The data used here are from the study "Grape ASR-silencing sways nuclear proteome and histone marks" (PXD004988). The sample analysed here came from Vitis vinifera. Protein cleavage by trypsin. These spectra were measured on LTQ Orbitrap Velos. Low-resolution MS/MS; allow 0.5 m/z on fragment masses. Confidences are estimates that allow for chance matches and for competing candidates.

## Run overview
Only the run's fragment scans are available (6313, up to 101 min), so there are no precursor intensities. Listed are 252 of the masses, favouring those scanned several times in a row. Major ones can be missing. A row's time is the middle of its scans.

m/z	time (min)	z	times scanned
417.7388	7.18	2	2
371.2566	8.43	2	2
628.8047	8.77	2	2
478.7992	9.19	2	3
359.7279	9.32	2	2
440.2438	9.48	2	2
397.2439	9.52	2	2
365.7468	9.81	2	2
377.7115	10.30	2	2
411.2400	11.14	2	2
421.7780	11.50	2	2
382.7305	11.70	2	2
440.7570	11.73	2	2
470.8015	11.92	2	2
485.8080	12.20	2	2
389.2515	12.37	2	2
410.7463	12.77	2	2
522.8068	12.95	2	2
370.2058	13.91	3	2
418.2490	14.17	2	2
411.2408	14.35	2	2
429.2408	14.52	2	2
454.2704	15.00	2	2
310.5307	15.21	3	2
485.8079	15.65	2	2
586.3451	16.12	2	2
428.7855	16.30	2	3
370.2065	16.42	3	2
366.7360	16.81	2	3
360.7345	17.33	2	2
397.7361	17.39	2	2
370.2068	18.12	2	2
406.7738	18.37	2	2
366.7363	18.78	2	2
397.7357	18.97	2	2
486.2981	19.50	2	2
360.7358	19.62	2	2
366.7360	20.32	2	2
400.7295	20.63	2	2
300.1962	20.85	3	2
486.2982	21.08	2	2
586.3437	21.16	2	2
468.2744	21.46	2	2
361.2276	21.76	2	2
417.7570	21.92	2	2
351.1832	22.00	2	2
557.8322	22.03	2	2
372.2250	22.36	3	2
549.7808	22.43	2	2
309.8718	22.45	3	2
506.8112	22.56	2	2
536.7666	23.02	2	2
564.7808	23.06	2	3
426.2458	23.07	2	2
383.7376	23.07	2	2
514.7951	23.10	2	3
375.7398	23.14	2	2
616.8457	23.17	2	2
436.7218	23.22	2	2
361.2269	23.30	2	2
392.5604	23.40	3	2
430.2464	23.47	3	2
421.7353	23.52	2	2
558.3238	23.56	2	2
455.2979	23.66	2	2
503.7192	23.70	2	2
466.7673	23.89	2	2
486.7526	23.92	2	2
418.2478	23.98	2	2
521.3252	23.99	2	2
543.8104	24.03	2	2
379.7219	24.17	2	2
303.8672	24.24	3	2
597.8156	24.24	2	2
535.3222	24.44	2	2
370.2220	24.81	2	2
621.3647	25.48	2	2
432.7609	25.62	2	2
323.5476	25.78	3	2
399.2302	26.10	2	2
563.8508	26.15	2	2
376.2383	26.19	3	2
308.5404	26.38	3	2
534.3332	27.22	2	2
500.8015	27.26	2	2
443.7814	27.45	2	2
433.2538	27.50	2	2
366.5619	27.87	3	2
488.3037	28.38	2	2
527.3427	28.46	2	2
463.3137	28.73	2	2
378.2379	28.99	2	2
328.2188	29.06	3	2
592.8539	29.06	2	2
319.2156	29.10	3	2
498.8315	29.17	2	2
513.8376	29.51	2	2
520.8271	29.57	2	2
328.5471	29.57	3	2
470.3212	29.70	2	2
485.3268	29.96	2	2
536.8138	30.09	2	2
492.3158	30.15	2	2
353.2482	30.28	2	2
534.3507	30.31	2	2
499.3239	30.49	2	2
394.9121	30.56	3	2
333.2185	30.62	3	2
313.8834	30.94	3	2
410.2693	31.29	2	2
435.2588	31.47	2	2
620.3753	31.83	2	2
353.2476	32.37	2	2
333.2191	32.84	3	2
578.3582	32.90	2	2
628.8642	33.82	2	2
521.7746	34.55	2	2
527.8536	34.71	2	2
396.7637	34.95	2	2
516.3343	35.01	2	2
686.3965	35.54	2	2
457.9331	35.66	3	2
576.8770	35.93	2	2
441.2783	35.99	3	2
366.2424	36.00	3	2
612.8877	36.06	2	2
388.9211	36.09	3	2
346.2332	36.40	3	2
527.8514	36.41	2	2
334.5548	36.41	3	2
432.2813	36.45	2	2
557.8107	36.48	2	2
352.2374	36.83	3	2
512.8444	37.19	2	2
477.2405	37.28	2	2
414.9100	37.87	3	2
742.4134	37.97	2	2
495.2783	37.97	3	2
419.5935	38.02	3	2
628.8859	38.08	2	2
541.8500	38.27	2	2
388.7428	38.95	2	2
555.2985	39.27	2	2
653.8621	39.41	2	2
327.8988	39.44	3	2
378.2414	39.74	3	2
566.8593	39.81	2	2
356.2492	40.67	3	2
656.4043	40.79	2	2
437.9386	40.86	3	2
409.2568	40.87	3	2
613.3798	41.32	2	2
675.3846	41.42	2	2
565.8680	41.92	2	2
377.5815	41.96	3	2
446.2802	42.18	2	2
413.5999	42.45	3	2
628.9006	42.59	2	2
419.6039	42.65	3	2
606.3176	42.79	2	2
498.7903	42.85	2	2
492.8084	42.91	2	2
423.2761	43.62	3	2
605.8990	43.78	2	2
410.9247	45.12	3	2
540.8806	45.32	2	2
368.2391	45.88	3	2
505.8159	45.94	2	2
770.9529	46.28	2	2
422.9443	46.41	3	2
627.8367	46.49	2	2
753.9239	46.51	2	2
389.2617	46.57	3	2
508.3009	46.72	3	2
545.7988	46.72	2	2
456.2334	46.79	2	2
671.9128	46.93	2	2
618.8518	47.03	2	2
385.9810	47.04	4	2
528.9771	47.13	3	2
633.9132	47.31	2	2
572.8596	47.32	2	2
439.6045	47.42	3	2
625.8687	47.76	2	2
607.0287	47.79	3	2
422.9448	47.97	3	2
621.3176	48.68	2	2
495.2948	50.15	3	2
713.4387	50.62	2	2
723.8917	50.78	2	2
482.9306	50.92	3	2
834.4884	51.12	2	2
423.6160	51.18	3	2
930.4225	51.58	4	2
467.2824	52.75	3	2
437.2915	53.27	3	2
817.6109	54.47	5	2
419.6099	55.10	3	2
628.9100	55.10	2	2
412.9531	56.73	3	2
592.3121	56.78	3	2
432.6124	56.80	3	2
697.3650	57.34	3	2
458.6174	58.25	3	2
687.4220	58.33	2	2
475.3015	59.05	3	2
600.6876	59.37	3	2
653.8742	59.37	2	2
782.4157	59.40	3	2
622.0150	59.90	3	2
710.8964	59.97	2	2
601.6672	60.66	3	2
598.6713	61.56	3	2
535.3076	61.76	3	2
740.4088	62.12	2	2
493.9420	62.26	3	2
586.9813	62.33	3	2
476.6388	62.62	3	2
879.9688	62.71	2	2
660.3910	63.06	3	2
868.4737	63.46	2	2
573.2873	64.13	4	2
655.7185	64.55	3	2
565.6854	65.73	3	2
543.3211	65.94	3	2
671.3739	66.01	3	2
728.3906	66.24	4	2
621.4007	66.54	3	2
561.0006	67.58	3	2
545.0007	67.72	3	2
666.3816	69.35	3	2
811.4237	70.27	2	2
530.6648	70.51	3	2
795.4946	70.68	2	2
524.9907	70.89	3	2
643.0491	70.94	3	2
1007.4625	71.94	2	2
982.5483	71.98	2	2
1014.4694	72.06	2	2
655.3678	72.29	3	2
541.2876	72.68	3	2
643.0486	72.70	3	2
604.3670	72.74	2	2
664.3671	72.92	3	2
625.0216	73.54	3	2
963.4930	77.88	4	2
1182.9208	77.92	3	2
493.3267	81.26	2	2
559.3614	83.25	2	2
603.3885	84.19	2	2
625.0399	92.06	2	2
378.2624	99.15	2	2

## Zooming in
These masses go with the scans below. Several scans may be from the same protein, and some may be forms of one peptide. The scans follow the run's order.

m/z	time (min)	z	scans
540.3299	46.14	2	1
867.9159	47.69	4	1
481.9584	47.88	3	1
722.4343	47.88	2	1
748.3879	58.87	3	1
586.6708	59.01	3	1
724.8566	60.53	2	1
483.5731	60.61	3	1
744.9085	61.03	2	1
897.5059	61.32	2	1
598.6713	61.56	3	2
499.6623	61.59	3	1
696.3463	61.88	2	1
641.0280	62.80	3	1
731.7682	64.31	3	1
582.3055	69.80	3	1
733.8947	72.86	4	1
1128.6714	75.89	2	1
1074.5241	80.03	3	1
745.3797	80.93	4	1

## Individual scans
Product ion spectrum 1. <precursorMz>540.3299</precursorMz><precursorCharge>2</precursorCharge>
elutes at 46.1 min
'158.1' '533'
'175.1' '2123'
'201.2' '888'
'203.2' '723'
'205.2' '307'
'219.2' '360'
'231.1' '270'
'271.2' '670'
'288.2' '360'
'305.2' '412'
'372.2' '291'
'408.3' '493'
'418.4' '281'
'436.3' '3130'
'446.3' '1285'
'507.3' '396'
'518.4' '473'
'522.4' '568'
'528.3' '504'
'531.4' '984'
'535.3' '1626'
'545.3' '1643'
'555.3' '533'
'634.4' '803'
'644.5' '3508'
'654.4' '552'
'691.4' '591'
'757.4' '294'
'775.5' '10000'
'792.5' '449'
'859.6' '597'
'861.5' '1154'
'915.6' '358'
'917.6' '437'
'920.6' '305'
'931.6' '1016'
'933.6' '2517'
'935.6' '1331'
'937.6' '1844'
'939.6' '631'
Leading candidate: [iTRAQ8plex]-MVVGTLR (high)
Peaks accounted for: {"158.1": "y1-NH3", "175.1": "y1", "271.2": "y2-NH3", "288.2": "y2", "372.2": "y3-NH3", "408.3": "a1", "436.3": "b1", "446.3": "y4", "507.3": "a2", "528.3": "y5-NH3", "531.4": "precursor-H2O 2+", "535.3": "b2", "545.3": "y5", "634.4": "b3", "644.5": "y6", "691.4": "b4", "792.5": "b5"}

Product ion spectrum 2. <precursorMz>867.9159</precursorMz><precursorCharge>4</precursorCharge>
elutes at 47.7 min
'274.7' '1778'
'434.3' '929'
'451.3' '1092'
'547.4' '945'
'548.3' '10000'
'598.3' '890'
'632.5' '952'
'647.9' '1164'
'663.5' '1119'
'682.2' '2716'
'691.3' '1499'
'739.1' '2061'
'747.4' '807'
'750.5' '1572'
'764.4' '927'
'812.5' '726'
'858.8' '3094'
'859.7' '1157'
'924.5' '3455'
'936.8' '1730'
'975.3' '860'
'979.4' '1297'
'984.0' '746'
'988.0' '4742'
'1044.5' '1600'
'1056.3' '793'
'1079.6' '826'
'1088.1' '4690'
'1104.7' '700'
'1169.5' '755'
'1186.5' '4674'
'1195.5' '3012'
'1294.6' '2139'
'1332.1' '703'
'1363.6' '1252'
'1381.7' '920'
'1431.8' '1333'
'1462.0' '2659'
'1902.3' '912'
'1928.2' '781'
Leading candidate: [iTRAQ8plex]-ESNEN[Deamidated]GSGDVSLQIPQREEDNDSDPK[iTRAQ8plex] (fairly high)
Peaks accounted for: {"274.7": "y2 2+", "434.3": "b1", "451.3": "y1", "548.3": "y2", "598.3": "b9 2+", "647.9": "b10 2+", "663.5": "y3", "691.3": "b11 2+ or y15-NH3 3+", "747.4": "b4-NH3", "750.5": "y4", "764.4": "b4", "979.4": "y6", "988.0": "y14 2+", "1044.5": "y15 2+", "1088.1": "y16 2+", "1186.5": "y18-H2O 2+ or y18-NH3 2+", "1195.5": "b9", "1294.6": "b10", "1363.6": "b11-H2O", "1381.7": "b11"}

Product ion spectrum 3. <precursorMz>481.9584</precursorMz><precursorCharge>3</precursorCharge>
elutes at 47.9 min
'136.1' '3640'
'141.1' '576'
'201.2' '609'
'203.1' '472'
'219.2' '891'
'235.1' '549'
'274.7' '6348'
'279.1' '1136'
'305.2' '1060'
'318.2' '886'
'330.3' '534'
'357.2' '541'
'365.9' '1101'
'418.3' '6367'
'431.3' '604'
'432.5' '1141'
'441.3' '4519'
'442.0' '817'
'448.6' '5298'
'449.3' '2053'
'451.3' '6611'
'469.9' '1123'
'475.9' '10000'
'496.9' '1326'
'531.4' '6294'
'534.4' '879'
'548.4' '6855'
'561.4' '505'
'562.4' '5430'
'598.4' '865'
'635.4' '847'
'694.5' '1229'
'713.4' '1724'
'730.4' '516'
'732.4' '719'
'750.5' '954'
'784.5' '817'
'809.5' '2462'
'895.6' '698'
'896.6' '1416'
Leading candidate: [iTRAQ8plex]-LIYDSPK[iTRAQ8plex] (high)
Peaks accounted for: {"136.1": "immonium Y", "274.7": "y2 2+", "318.2": "y3 2+", "418.3": "b1", "451.3": "y1", "475.9": "precursor-H2O 3+", "531.4": "b2", "548.4": "y2", "635.4": "y3", "694.5": "b3", "732.4": "y4-H2O", "750.5": "y4", "809.5": "b4", "895.6": "y5-H2O", "896.6": "b5"}

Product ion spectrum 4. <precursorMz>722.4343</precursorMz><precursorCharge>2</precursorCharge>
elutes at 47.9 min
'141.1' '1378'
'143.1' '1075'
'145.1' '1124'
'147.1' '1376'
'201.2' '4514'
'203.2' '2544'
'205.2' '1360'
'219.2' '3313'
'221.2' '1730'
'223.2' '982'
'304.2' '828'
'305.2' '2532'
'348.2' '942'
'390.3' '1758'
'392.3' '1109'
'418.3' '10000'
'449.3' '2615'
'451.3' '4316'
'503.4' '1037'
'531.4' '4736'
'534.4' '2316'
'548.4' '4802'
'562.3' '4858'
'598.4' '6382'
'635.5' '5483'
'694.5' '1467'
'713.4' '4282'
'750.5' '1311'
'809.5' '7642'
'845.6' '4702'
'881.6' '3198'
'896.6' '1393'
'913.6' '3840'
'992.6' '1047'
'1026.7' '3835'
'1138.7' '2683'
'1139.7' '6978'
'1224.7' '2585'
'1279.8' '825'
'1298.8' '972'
The same neutral mass as scan 3, at another charge and at about the same time. Recurring here: scan 3's b2, b3, b4, b5, y1, y2, y3 and y4.
Leading candidate: [iTRAQ8plex]-LIYDSPK[iTRAQ8plex] (high)
Peaks accounted for: {"390.3": "a1", "418.3": "b1", "451.3": "y1", "503.4": "a2", "531.4": "b2", "548.4": "y2", "635.5": "y3", "694.5": "b3", "713.4": "precursor-H2O 2+", "750.5": "y4", "809.5": "b4", "896.6": "b5", "913.6": "y5", "1026.7": "y6"}

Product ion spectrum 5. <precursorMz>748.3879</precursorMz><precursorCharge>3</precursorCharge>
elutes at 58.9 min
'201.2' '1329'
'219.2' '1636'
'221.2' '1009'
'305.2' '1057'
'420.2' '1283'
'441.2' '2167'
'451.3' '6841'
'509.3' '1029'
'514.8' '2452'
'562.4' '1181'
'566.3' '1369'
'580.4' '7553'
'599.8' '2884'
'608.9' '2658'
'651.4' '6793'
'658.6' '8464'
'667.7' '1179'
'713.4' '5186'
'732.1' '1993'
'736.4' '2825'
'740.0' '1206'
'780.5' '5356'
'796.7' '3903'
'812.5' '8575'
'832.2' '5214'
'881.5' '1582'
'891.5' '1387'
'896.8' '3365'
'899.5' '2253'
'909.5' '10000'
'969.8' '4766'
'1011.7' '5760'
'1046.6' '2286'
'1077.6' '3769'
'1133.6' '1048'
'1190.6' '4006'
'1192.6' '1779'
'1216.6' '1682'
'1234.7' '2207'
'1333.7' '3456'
Leading candidate: [iTRAQ8plex]-GFGFVSM[Oxidation]STVEEAEK[iTRAQ8plex] as its M+1 isotope (high)
Peaks accounted for: {"451.3": "y1", "509.3": "b2", "514.8": "b7-H2O 2+", "562.4": "y2-H2O", "566.3": "b3", "580.4": "y2", "608.9": "b9-H2O 2+", "651.4": "y3", "658.6": "b10-H2O 2+", "667.7": "b10 2+", "713.4": "b4", "732.1": "b11 2+", "780.5": "y4", "796.7": "b12 2+", "812.5": "b5", "832.2": "b13 2+", "881.5": "b6-H2O", "891.5": "y5-H2O", "896.8": "b14 2+", "899.5": "b6", "909.5": "y5", "1046.6": "b7", "1133.6": "b8", "1216.6": "b9-H2O", "1234.7": "b9", "1333.7": "b10"}

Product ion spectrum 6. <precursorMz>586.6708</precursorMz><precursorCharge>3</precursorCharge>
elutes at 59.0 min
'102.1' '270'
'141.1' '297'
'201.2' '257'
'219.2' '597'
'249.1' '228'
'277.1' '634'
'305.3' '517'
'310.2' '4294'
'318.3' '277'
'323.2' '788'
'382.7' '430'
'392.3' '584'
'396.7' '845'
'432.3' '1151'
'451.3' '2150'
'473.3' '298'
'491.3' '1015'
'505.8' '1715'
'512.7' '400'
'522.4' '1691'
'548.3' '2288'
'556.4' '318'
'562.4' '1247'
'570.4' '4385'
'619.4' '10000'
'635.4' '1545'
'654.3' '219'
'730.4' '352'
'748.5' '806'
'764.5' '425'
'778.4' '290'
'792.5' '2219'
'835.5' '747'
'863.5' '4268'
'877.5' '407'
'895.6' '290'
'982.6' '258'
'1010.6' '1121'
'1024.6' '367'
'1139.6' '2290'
Leading candidate: [iTRAQ8plex]-SVGPFAFEPAK[iTRAQ8plex] (high)
Peaks accounted for: {"310.2": "y3 2+", "323.2": "b4 2+", "392.3": "b1", "396.7": "b5 2+", "432.3": "b6 2+", "451.3": "y1", "473.3": "b2-H2O", "491.3": "b2", "505.8": "b7 2+", "522.4": "y2", "548.3": "b3", "570.4": "b8 2+", "619.4": "y3", "730.4": "y4-H2O", "748.5": "y4", "792.5": "b5", "863.5": "b6", "877.5": "y5-H2O", "895.6": "y5", "1010.6": "b7", "1139.6": "b8"}

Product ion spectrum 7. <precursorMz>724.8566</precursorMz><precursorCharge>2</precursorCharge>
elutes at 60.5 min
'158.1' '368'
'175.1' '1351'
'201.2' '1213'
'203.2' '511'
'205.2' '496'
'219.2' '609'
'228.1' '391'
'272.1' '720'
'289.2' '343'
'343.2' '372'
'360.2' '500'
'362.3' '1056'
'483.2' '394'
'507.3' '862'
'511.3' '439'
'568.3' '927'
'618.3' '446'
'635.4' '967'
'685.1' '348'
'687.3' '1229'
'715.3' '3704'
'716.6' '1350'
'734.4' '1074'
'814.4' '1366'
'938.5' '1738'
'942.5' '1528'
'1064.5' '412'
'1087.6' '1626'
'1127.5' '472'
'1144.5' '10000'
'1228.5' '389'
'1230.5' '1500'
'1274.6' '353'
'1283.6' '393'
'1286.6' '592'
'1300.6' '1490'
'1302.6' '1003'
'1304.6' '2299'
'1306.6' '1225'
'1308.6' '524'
Leading candidate: [iTRAQ8plex]-GC[Methylthio]GFVQFANR (high)
Peaks accounted for: {"158.1": "y1-NH3", "175.1": "y1", "272.1": "y2-NH3", "289.2": "y2", "343.2": "y3-NH3", "360.2": "y3", "362.3": "b1", "483.2": "a2", "507.3": "y4", "511.3": "b2", "568.3": "b3", "618.3": "y5-NH3", "635.4": "y5", "687.3": "a4", "715.3": "b4", "734.4": "y6", "814.4": "b5", "938.5": "y8", "942.5": "b6", "1087.6": "y9", "1274.6": "b9"}

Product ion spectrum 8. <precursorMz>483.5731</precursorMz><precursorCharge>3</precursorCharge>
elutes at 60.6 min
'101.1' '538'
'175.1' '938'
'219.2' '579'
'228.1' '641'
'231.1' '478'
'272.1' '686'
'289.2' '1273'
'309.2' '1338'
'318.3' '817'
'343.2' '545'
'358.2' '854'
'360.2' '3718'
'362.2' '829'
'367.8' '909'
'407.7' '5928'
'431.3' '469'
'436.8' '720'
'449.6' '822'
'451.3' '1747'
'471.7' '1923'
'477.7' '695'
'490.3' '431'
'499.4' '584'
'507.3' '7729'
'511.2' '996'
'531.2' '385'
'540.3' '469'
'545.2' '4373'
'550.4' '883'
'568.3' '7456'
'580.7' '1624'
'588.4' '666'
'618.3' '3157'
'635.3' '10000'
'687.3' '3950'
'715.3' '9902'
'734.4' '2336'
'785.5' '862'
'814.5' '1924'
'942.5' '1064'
The same neutral mass as scan 7, in a different charge state and at about the same time. The peaks in common include that scan's b5, b6, y1, y2, y3, y4, y5 and y6.
Leading candidate: [iTRAQ8plex]-GC[Methylthio]GFVQFANR (high)
Peaks accounted for: {"175.1": "y1", "272.1": "y2-NH3", "289.2": "y2", "318.3": "y5 2+", "343.2": "y3-NH3", "358.2": "b4 2+", "360.2": "y3", "362.2": "b1", "367.8": "y6 2+", "407.7": "b5 2+", "471.7": "b6 2+", "477.7": "precursor-H2O 3+", "490.3": "y4-NH3", "507.3": "y4", "511.2": "b2", "540.3": "a3", "545.2": "b7 2+", "568.3": "b3", "580.7": "b8 2+", "618.3": "y5-NH3", "635.3": "y5", "687.3": "a4", "715.3": "b4", "734.4": "y6", "814.5": "b5", "942.5": "b6"}

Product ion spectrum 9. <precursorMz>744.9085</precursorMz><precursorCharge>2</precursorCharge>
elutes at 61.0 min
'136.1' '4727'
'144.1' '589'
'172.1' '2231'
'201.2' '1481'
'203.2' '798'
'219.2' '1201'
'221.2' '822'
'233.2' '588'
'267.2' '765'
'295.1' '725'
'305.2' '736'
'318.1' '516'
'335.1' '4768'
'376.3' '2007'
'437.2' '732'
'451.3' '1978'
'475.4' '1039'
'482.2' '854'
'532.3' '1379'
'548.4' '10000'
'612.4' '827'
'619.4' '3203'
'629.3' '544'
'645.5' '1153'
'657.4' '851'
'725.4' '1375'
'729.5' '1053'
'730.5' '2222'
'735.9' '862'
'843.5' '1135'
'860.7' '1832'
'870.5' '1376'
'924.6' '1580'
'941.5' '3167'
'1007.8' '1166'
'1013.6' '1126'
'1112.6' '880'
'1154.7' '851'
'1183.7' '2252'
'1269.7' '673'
Leading candidate: NGYFFIQAPK[iTRAQ8plex] (high)
Peaks accounted for: {"136.1": "immonium Y", "144.1": "a2", "172.1": "b2", "318.1": "b3-NH3", "335.1": "b3", "451.3": "y1", "482.2": "b4", "548.4": "y2", "612.4": "b5-NH3", "619.4": "y3", "629.3": "b5", "725.4": "b6-NH3", "729.5": "y4-H2O", "730.5": "y4-NH3", "735.9": "precursor-H2O 2+", "843.5": "y5-NH3", "860.7": "y5", "870.5": "b7", "941.5": "b8", "1007.8": "y6", "1154.7": "y7"}

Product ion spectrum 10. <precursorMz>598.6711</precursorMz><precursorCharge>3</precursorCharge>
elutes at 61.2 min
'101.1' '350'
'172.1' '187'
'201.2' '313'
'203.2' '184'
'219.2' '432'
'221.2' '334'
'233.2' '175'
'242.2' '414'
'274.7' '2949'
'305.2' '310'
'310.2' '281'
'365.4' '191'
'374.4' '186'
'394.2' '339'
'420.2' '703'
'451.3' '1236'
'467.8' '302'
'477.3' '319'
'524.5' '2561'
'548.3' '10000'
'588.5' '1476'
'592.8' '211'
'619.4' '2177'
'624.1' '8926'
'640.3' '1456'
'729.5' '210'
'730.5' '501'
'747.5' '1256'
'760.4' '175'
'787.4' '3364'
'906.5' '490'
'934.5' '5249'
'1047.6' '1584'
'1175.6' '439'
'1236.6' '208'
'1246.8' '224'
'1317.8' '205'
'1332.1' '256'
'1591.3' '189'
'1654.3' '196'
Against scan 9, this peptide measures about 305.19 Da heavier. Shared peaks include that scan's y1, y2 and y3. Shifted by that mass: that scan's b2 to 477.3, b3 to 640.3, b4 to 787.4, b5 to 934.5, b7 to 1175.6.
Leading candidate: [iTRAQ8plex]-N[Deamidated]GYFFIQAPK[iTRAQ8plex] (high)
Peaks accounted for: {"274.7": "y2 2+", "310.2": "y3 2+", "394.2": "b4 2+", "420.2": "b1", "451.3": "y1", "467.8": "b5 2+", "477.3": "b2", "524.5": "b6 2+", "548.3": "y2", "588.5": "b7 2+", "592.8": "precursor-H2O 3+", "619.4": "y3", "624.1": "b8 2+", "640.3": "b3", "729.5": "y4-H2O", "730.5": "y4-NH3", "747.5": "y4", "787.4": "b4", "906.5": "a5", "934.5": "b5", "1047.6": "b6", "1175.6": "b7", "1246.8": "b8", "1317.8": "y8"}

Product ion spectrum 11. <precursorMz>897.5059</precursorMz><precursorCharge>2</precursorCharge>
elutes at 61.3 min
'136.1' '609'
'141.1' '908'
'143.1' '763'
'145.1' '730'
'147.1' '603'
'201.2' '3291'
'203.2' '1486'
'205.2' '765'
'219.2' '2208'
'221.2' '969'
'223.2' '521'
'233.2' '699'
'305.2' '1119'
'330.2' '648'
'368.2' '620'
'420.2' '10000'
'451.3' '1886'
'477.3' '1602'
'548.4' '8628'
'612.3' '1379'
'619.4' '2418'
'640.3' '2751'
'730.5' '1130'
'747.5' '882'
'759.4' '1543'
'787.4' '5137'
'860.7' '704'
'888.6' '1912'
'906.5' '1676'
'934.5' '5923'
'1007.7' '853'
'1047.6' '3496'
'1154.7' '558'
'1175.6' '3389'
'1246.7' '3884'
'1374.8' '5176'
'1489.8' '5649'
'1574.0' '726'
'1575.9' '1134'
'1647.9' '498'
The same neutral mass as scan 10, in a different charge state and at about the same time. Recurring here: that scan's b5, b6, b7, b8, y1, y2, y3 and y4.
Leading candidate: [iTRAQ8plex]-N[Deamidated]GYFFIQAPK[iTRAQ8plex] (high)
Peaks accounted for: {"136.1": "immonium Y", "420.2": "b1", "451.3": "y1", "477.3": "b2", "548.4": "y2", "612.3": "a3", "619.4": "y3", "640.3": "b3", "730.5": "y4-NH3", "747.5": "y4", "759.4": "a4", "787.4": "b4", "860.7": "y5", "888.6": "precursor-H2O 2+", "906.5": "a5", "934.5": "b5", "1007.7": "y6", "1047.6": "b6", "1154.7": "y7", "1175.6": "b7", "1246.7": "b8", "1374.8": "y9"}

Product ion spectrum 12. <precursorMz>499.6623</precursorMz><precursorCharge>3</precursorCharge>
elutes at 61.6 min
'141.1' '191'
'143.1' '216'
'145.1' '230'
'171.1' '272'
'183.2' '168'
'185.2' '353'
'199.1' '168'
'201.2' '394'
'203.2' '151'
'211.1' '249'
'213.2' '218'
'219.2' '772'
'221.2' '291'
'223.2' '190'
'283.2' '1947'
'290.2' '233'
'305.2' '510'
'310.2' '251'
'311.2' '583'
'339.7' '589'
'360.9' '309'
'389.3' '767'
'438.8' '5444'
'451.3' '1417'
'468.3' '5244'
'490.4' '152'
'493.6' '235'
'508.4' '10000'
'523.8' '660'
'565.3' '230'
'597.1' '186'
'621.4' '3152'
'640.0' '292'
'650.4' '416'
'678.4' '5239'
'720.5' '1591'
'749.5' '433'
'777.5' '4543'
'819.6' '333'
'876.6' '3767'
Leading candidate: [iTRAQ8plex]-YPLVVLGK[iTRAQ8plex] (fairly high)
Peaks accounted for: {"283.2": "b2 2+", "311.2": "y3 2+", "360.9": "y4 2+", "389.3": "b4 2+", "438.8": "b5 2+", "451.3": "y1", "468.3": "b1", "508.4": "y2", "523.8": "b7 2+", "565.3": "b2", "621.4": "y3", "650.4": "a3", "678.4": "b3", "720.5": "y4", "777.5": "b4", "819.6": "y5", "876.6": "b5"}

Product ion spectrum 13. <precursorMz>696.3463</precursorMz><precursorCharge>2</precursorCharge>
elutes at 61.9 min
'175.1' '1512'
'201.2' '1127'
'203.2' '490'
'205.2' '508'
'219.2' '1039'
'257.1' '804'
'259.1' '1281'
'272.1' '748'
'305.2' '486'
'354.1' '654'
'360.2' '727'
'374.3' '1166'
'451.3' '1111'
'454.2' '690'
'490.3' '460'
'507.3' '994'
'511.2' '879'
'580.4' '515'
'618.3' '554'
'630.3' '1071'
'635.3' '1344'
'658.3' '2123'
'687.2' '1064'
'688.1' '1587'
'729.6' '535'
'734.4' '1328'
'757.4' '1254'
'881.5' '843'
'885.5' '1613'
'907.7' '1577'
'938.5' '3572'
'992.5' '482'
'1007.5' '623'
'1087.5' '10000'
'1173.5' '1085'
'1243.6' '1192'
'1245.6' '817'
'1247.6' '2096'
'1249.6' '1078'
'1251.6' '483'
Against scan 8, the neutral mass is about 57.02 Da lighter. Recurring here: scan 8's y1, y3, y4, y5 and y6. Shifted by that mass: scan 8's b2 to 454.2 (b1 here), b3 to 511.2 (b2 here), b4 to 658.3 (b3 here), b5 to 757.4 (b4 here), b6 to 885.5 (b5 here).
Leading candidate: [iTRAQ8plex]-C[Methylthio]GFVQFANR (high)
Peaks accounted for: {"175.1": "y1", "272.1": "y2-NH3", "360.2": "y3", "454.2": "b1", "490.3": "y4-NH3", "507.3": "y4", "511.2": "b2", "618.3": "y5-NH3", "630.3": "a3", "635.3": "y5", "658.3": "b3", "687.2": "precursor-H2O 2+", "734.4": "y6", "757.4": "b4", "881.5": "y7", "885.5": "b5", "938.5": "y8"}

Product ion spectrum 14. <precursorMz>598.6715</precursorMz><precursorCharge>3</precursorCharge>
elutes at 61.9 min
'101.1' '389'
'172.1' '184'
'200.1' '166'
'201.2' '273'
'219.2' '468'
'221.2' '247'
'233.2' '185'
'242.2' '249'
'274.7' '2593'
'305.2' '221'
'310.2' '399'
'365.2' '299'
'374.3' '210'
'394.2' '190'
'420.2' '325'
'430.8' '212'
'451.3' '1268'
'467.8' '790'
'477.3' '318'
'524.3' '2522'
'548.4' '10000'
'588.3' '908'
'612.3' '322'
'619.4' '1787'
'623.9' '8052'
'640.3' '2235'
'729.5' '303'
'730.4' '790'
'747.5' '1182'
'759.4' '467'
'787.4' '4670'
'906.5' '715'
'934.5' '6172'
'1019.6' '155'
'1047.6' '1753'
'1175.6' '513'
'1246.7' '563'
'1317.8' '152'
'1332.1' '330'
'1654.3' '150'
Same precursor as scan 10. Shared peaks include scan 10's b8 2+, y1, y2, y2 2+, y3, y3 2+, y4 and y8.
Leading candidate: [iTRAQ8plex]-N[Deamidated]GYFFIQAPK[iTRAQ8plex] (high)
Peaks accounted for: {"274.7": "y2 2+", "310.2": "y3 2+", "374.3": "y4 2+", "420.2": "b1", "430.8": "y5 2+", "451.3": "y1", "467.8": "b5 2+", "477.3": "b2", "524.3": "b6 2+", "548.4": "y2", "588.3": "b7 2+", "612.3": "a3", "619.4": "y3", "623.9": "b8 2+", "640.3": "b3", "729.5": "y4-H2O", "730.4": "y4-NH3", "747.5": "y4", "759.4": "a4", "787.4": "b4", "906.5": "a5", "934.5": "b5", "1047.6": "b6", "1175.6": "b7", "1246.7": "b8", "1317.8": "y8"}

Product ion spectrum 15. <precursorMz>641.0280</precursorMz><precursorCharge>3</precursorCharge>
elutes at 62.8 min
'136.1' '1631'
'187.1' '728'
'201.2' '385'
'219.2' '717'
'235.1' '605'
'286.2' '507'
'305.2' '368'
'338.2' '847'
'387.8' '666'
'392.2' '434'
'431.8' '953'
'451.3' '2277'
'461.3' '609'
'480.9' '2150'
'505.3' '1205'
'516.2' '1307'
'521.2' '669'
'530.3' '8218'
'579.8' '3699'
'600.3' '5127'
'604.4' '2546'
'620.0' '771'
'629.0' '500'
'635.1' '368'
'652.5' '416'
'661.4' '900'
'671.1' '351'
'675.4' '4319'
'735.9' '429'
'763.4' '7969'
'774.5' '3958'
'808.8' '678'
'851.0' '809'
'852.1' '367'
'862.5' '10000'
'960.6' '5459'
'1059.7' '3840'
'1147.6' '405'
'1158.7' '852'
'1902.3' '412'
Leading candidate: [iTRAQ8plex]-SLVAVQ[Deamidated]GVVYC[Methylthio]K[iTRAQ8plex] (high)
Peaks accounted for: {"136.1": "immonium Y", "338.2": "b4 2+", "387.8": "b5 2+", "392.2": "b1", "431.8": "y4 2+", "451.3": "y1", "480.9": "b7 2+", "505.3": "b2", "530.3": "b8 2+", "579.8": "b9 2+", "600.3": "y2", "604.4": "b3", "635.1": "precursor-H2O 3+", "652.5": "b10-H2O 2+", "661.4": "b10 2+", "675.4": "b4", "735.9": "b11 2+", "763.4": "y3", "774.5": "b5", "862.5": "y4", "960.6": "b7", "1059.7": "b8", "1147.6": "y7", "1158.7": "b9"}

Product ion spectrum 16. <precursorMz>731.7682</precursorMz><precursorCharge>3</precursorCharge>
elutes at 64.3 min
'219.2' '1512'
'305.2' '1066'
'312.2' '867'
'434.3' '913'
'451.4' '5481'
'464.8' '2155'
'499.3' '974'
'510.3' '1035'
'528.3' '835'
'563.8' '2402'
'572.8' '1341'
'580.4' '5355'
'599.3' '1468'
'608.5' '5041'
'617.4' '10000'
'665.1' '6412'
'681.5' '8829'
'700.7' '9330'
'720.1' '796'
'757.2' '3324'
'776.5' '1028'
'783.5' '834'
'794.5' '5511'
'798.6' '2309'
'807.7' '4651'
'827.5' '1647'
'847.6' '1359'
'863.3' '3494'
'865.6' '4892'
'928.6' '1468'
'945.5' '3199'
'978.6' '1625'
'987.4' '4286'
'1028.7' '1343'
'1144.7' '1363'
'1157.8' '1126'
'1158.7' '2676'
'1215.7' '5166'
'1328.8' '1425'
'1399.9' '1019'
Leading candidate: [Acetyl]-AAK[iTRAQ8plex]PLTSEAIALTEK[iTRAQ8plex] (high)
Peaks accounted for: {"434.3": "y1-NH3", "451.4": "y1", "464.8": "b6 2+", "499.3": "b7-H2O 2+", "563.8": "b8-H2O 2+", "572.8": "b8 2+", "580.4": "y2", "599.3": "b9-H2O 2+ or b3-H2O", "608.5": "b9 2+", "617.4": "b3", "665.1": "b10 2+", "681.5": "y3", "700.7": "b11 2+", "757.2": "b12 2+", "776.5": "y4-H2O", "794.5": "y4", "798.6": "b13-H2O 2+", "807.7": "b13 2+", "827.5": "b5", "847.6": "y5-H2O", "865.6": "y5", "928.6": "b6", "978.6": "y6", "1144.7": "b8", "1215.7": "b9", "1328.8": "b10", "1399.9": "b11"}

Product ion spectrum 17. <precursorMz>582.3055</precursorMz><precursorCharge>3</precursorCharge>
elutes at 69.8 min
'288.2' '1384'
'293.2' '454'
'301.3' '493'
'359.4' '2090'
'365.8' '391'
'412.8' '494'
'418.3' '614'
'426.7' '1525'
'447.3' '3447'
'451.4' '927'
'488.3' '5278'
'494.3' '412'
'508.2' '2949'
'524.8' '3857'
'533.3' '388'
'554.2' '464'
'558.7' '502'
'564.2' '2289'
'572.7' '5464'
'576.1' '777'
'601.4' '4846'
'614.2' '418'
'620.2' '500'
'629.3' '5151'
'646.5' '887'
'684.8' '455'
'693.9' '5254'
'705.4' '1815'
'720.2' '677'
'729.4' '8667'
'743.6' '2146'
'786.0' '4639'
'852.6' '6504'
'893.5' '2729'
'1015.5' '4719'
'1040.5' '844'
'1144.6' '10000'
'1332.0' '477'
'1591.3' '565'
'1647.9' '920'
Leading candidate: [iTRAQ8plex]-LDDGFYEIEAIR (high)
Peaks accounted for: {"288.2": "y2", "301.3": "y5 2+", "359.4": "y3", "365.8": "y6 2+", "418.3": "b1", "426.7": "b5 2+", "447.3": "y7 2+", "488.3": "y4", "508.2": "b6 2+", "533.3": "b2", "564.2": "b7-H2O 2+ or b7-NH3 2+", "572.7": "b7 2+", "601.4": "y5", "629.3": "b8 2+", "684.8": "b9-H2O 2+", "693.9": "b9 2+", "705.4": "b4", "729.4": "b10 2+", "786.0": "b11 2+", "852.6": "b5", "893.5": "y7", "1015.5": "b6", "1040.5": "y8", "1144.6": "b7"}

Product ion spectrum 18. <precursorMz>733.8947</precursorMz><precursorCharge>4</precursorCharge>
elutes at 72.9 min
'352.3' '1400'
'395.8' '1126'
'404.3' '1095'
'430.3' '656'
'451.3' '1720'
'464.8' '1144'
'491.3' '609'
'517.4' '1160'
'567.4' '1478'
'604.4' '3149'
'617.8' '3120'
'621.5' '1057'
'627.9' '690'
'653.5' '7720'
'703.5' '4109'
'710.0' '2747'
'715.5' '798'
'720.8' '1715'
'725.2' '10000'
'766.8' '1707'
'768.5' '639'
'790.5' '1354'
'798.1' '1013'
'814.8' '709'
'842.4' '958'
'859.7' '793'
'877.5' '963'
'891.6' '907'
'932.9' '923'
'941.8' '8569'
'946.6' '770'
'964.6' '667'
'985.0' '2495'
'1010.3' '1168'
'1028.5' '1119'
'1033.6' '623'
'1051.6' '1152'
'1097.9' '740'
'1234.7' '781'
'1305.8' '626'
Leading candidate: [iTRAQ8plex]-VSLVSSSSPTC[Trioxidation]NLATDLHFGLK[iTRAQ8plex] (fairly high)
Peaks accounted for: {"352.3": "b4 2+", "395.8": "b5 2+", "404.3": "b1", "451.3": "y1", "491.3": "b2", "567.4": "y7 2+", "604.4": "b3", "617.8": "y8 2+", "621.5": "y3", "653.5": "y9 2+", "703.5": "b4", "710.0": "y10 2+", "766.8": "y11 2+", "768.5": "y4", "790.5": "b5", "842.4": "y12 2+", "859.7": "b6-H2O", "877.5": "b6", "891.6": "b15-H2O 2+", "941.8": "y14 2+", "946.6": "b7-H2O", "964.6": "b7", "985.0": "y15 2+", "1028.5": "y16 2+", "1033.6": "b8-H2O", "1051.6": "b8", "1234.7": "y8", "1305.8": "y9"}

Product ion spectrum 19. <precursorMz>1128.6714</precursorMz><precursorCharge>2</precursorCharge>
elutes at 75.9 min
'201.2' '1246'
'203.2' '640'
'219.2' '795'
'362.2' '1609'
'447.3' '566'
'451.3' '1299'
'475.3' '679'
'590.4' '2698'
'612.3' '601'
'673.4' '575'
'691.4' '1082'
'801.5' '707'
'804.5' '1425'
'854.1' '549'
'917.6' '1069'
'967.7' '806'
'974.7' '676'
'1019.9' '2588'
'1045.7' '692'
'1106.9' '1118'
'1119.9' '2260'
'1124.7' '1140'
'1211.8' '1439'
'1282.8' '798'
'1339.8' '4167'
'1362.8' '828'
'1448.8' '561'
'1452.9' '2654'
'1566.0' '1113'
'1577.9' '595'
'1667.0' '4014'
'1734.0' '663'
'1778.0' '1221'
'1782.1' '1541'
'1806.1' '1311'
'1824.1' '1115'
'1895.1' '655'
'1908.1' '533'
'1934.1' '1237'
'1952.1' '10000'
Leading candidate: none found

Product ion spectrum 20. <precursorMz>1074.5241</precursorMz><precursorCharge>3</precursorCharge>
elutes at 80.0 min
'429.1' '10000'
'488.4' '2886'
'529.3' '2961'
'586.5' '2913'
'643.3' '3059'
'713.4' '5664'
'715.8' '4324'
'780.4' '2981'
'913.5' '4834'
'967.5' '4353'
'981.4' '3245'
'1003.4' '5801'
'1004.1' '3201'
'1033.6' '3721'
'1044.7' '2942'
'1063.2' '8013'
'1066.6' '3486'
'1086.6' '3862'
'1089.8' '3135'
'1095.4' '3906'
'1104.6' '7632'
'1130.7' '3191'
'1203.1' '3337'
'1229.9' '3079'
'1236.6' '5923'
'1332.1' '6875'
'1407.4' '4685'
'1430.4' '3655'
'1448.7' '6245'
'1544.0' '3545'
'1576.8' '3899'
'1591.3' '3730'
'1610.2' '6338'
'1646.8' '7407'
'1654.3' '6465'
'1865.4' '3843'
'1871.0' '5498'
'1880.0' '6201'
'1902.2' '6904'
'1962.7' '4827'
Leading candidate: [iTRAQ8plex]-GFGFVTMSSQTELEDAIAATDGQTLDGR (fairly high)
Peaks accounted for: {"713.4": "b4", "913.5": "b6", "967.5": "b15 2+", "1003.4": "b16 2+", "1033.6": "y10", "1044.7": "b7", "1089.8": "y21 2+", "1095.4": "b18 2+", "1104.6": "y11", "1130.7": "b19 2+", "1576.8": "b12"}

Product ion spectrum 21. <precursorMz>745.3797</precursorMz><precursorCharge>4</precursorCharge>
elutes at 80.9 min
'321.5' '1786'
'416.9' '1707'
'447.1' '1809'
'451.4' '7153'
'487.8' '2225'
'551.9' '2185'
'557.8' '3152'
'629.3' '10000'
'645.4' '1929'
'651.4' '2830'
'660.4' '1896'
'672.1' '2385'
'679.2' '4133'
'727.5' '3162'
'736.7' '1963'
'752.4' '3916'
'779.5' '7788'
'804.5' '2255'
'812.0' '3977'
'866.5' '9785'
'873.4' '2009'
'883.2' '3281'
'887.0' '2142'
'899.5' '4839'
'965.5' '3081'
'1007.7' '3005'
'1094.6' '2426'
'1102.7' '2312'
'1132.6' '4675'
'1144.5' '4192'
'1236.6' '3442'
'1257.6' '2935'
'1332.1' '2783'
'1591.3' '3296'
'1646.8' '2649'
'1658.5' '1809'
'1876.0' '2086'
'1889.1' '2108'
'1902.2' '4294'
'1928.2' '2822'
Leading candidate: [iTRAQ8plex]-GFDQFMNLVVDNTVEVN[Deamidated]GNEK[iTRAQ8plex] (low) / [iTRAQ8plex]-GFDQFMNLVVDNTVEVNGN[Deamidated]EK[iTRAQ8plex] (very low)
Same sequence; the site is what is uncertain.
Peaks accounted for, taking the likeliest candidate: {"451.4": "y1", "752.4": "b4", "812.0": "y12 2+", "866.5": "y5", "899.5": "b5", "965.5": "y6", "1007.7": "b15 2+", "1094.6": "y7", "1144.5": "b7", "1257.6": "b8"}

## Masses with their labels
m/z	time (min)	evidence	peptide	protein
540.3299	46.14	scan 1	[iTRAQ8plex]-MVVGTLR	Small nuclear ribonucleoprotein G (A5B7U6)
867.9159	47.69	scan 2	[iTRAQ8plex]-ESNEN[Deamidated]GSGDVSLQIPQREEDNDSDPK[iTRAQ8plex]	Chromo domain-containing protein (A0ABY9DAS9)
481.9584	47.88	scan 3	[iTRAQ8plex]-LIYDSPK[iTRAQ8plex]	Tudor domain-containing protein (A5BII6)
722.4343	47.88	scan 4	[iTRAQ8plex]-LIYDSPK[iTRAQ8plex]	Tudor domain-containing protein (A5BII6)
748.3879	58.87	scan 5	[iTRAQ8plex]-GFGFVSM[Oxidation]STVEEAEK[iTRAQ8plex] as its M+1 isotope	galactinol--sucrose galactosyltransferase (A5B9G1)
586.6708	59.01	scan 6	[iTRAQ8plex]-SVGPFAFEPAK[iTRAQ8plex]	Non-classical arabinogalactan protein 31 (A0ABY9CPI3)
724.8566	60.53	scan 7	[iTRAQ8plex]-GC[Methylthio]GFVQFANR	RRM domain-containing protein (A5BF74)
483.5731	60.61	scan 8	[iTRAQ8plex]-GC[Methylthio]GFVQFANR	RRM domain-containing protein (A5BF74)
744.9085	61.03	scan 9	NGYFFIQAPK[iTRAQ8plex]	Non-classical arabinogalactan protein 31 (A0ABY9CPI3)
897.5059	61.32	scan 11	[iTRAQ8plex]-N[Deamidated]GYFFIQAPK[iTRAQ8plex]	Non-classical arabinogalactan protein 31 (A0ABY9CPI3)
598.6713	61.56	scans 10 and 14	[iTRAQ8plex]-N[Deamidated]GYFFIQAPK[iTRAQ8plex]	Non-classical arabinogalactan protein 31 (A0ABY9CPI3)
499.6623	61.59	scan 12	[iTRAQ8plex]-YPLVVLGK[iTRAQ8plex]	Non-classical arabinogalactan protein 31 (A0ABY9CPI3)
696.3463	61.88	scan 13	[iTRAQ8plex]-C[Methylthio]GFVQFANR	RRM domain-containing protein (A5BF74)
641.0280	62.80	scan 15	[iTRAQ8plex]-SLVAVQ[Deamidated]GVVYC[Methylthio]K[iTRAQ8plex]	Non-classical arabinogalactan protein 31 (A0ABY9CPI3)
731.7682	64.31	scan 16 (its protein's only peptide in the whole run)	[Acetyl]-AAK[iTRAQ8plex]PLTSEAIALTEK[iTRAQ8plex]	Uncharacterized protein (A0ABY9BI63) (rests on one peptide)
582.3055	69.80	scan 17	[iTRAQ8plex]-LDDGFYEIEAIR	Chromo domain-containing protein (A0ABY9DAS9)
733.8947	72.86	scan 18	[iTRAQ8plex]-VSLVSSSSPTC[Trioxidation]NLATDLHFGLK[iTRAQ8plex]	Non-classical arabinogalactan protein 31 (A0ABY9CPI3)
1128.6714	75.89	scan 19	unknown	-
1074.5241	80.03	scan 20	[iTRAQ8plex]-GFGFVTMSSQTELEDAIAATDGQTLDGR	galactinol--sucrose galactosyltransferase (A5B9G1)
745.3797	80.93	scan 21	[iTRAQ8plex]-GFDQFMNLVVDNTVEVN[Deamidated]GNEK[iTRAQ8plex] (site uncertain)	Small nuclear ribonucleoprotein G (A5B7U6)

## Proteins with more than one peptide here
- Scans 1 and 21: 2 peptides of Small nuclear ribonucleoprotein G (VITISV_014712, A5B7U6). These scans cover residues 27-54 of its 148 residues.
- Scans 2 and 17: 2 peptides of Chromo domain-containing protein (VitviT2T_022767, A0ABY9DAS9). These scans cover residues 91-102 and 222-247 of its 424 residues.
- Scans 5 and 20: 2 peptides of galactinol--sucrose galactosyltransferase (VITISV_039575, A5B9G1). These scans cover residues 985-999 and 1079-1106 of its 1122 residues.
- Scans 6, 9, 10, 11, 12, 14, 15 and 18: 5 peptides of Non-classical arabinogalactan protein 31 (VitviT2T_015091, A0ABY9CPI3). These scans cover residues 152-163, 193-200, 204-213, 225-246 and 268-278 of its 284 residues.
- Scans 7, 8 and 13: 2 peptides of RRM domain-containing protein (VITISV_029928, A5BF74). These scans cover residues 349-358 of its 434 residues.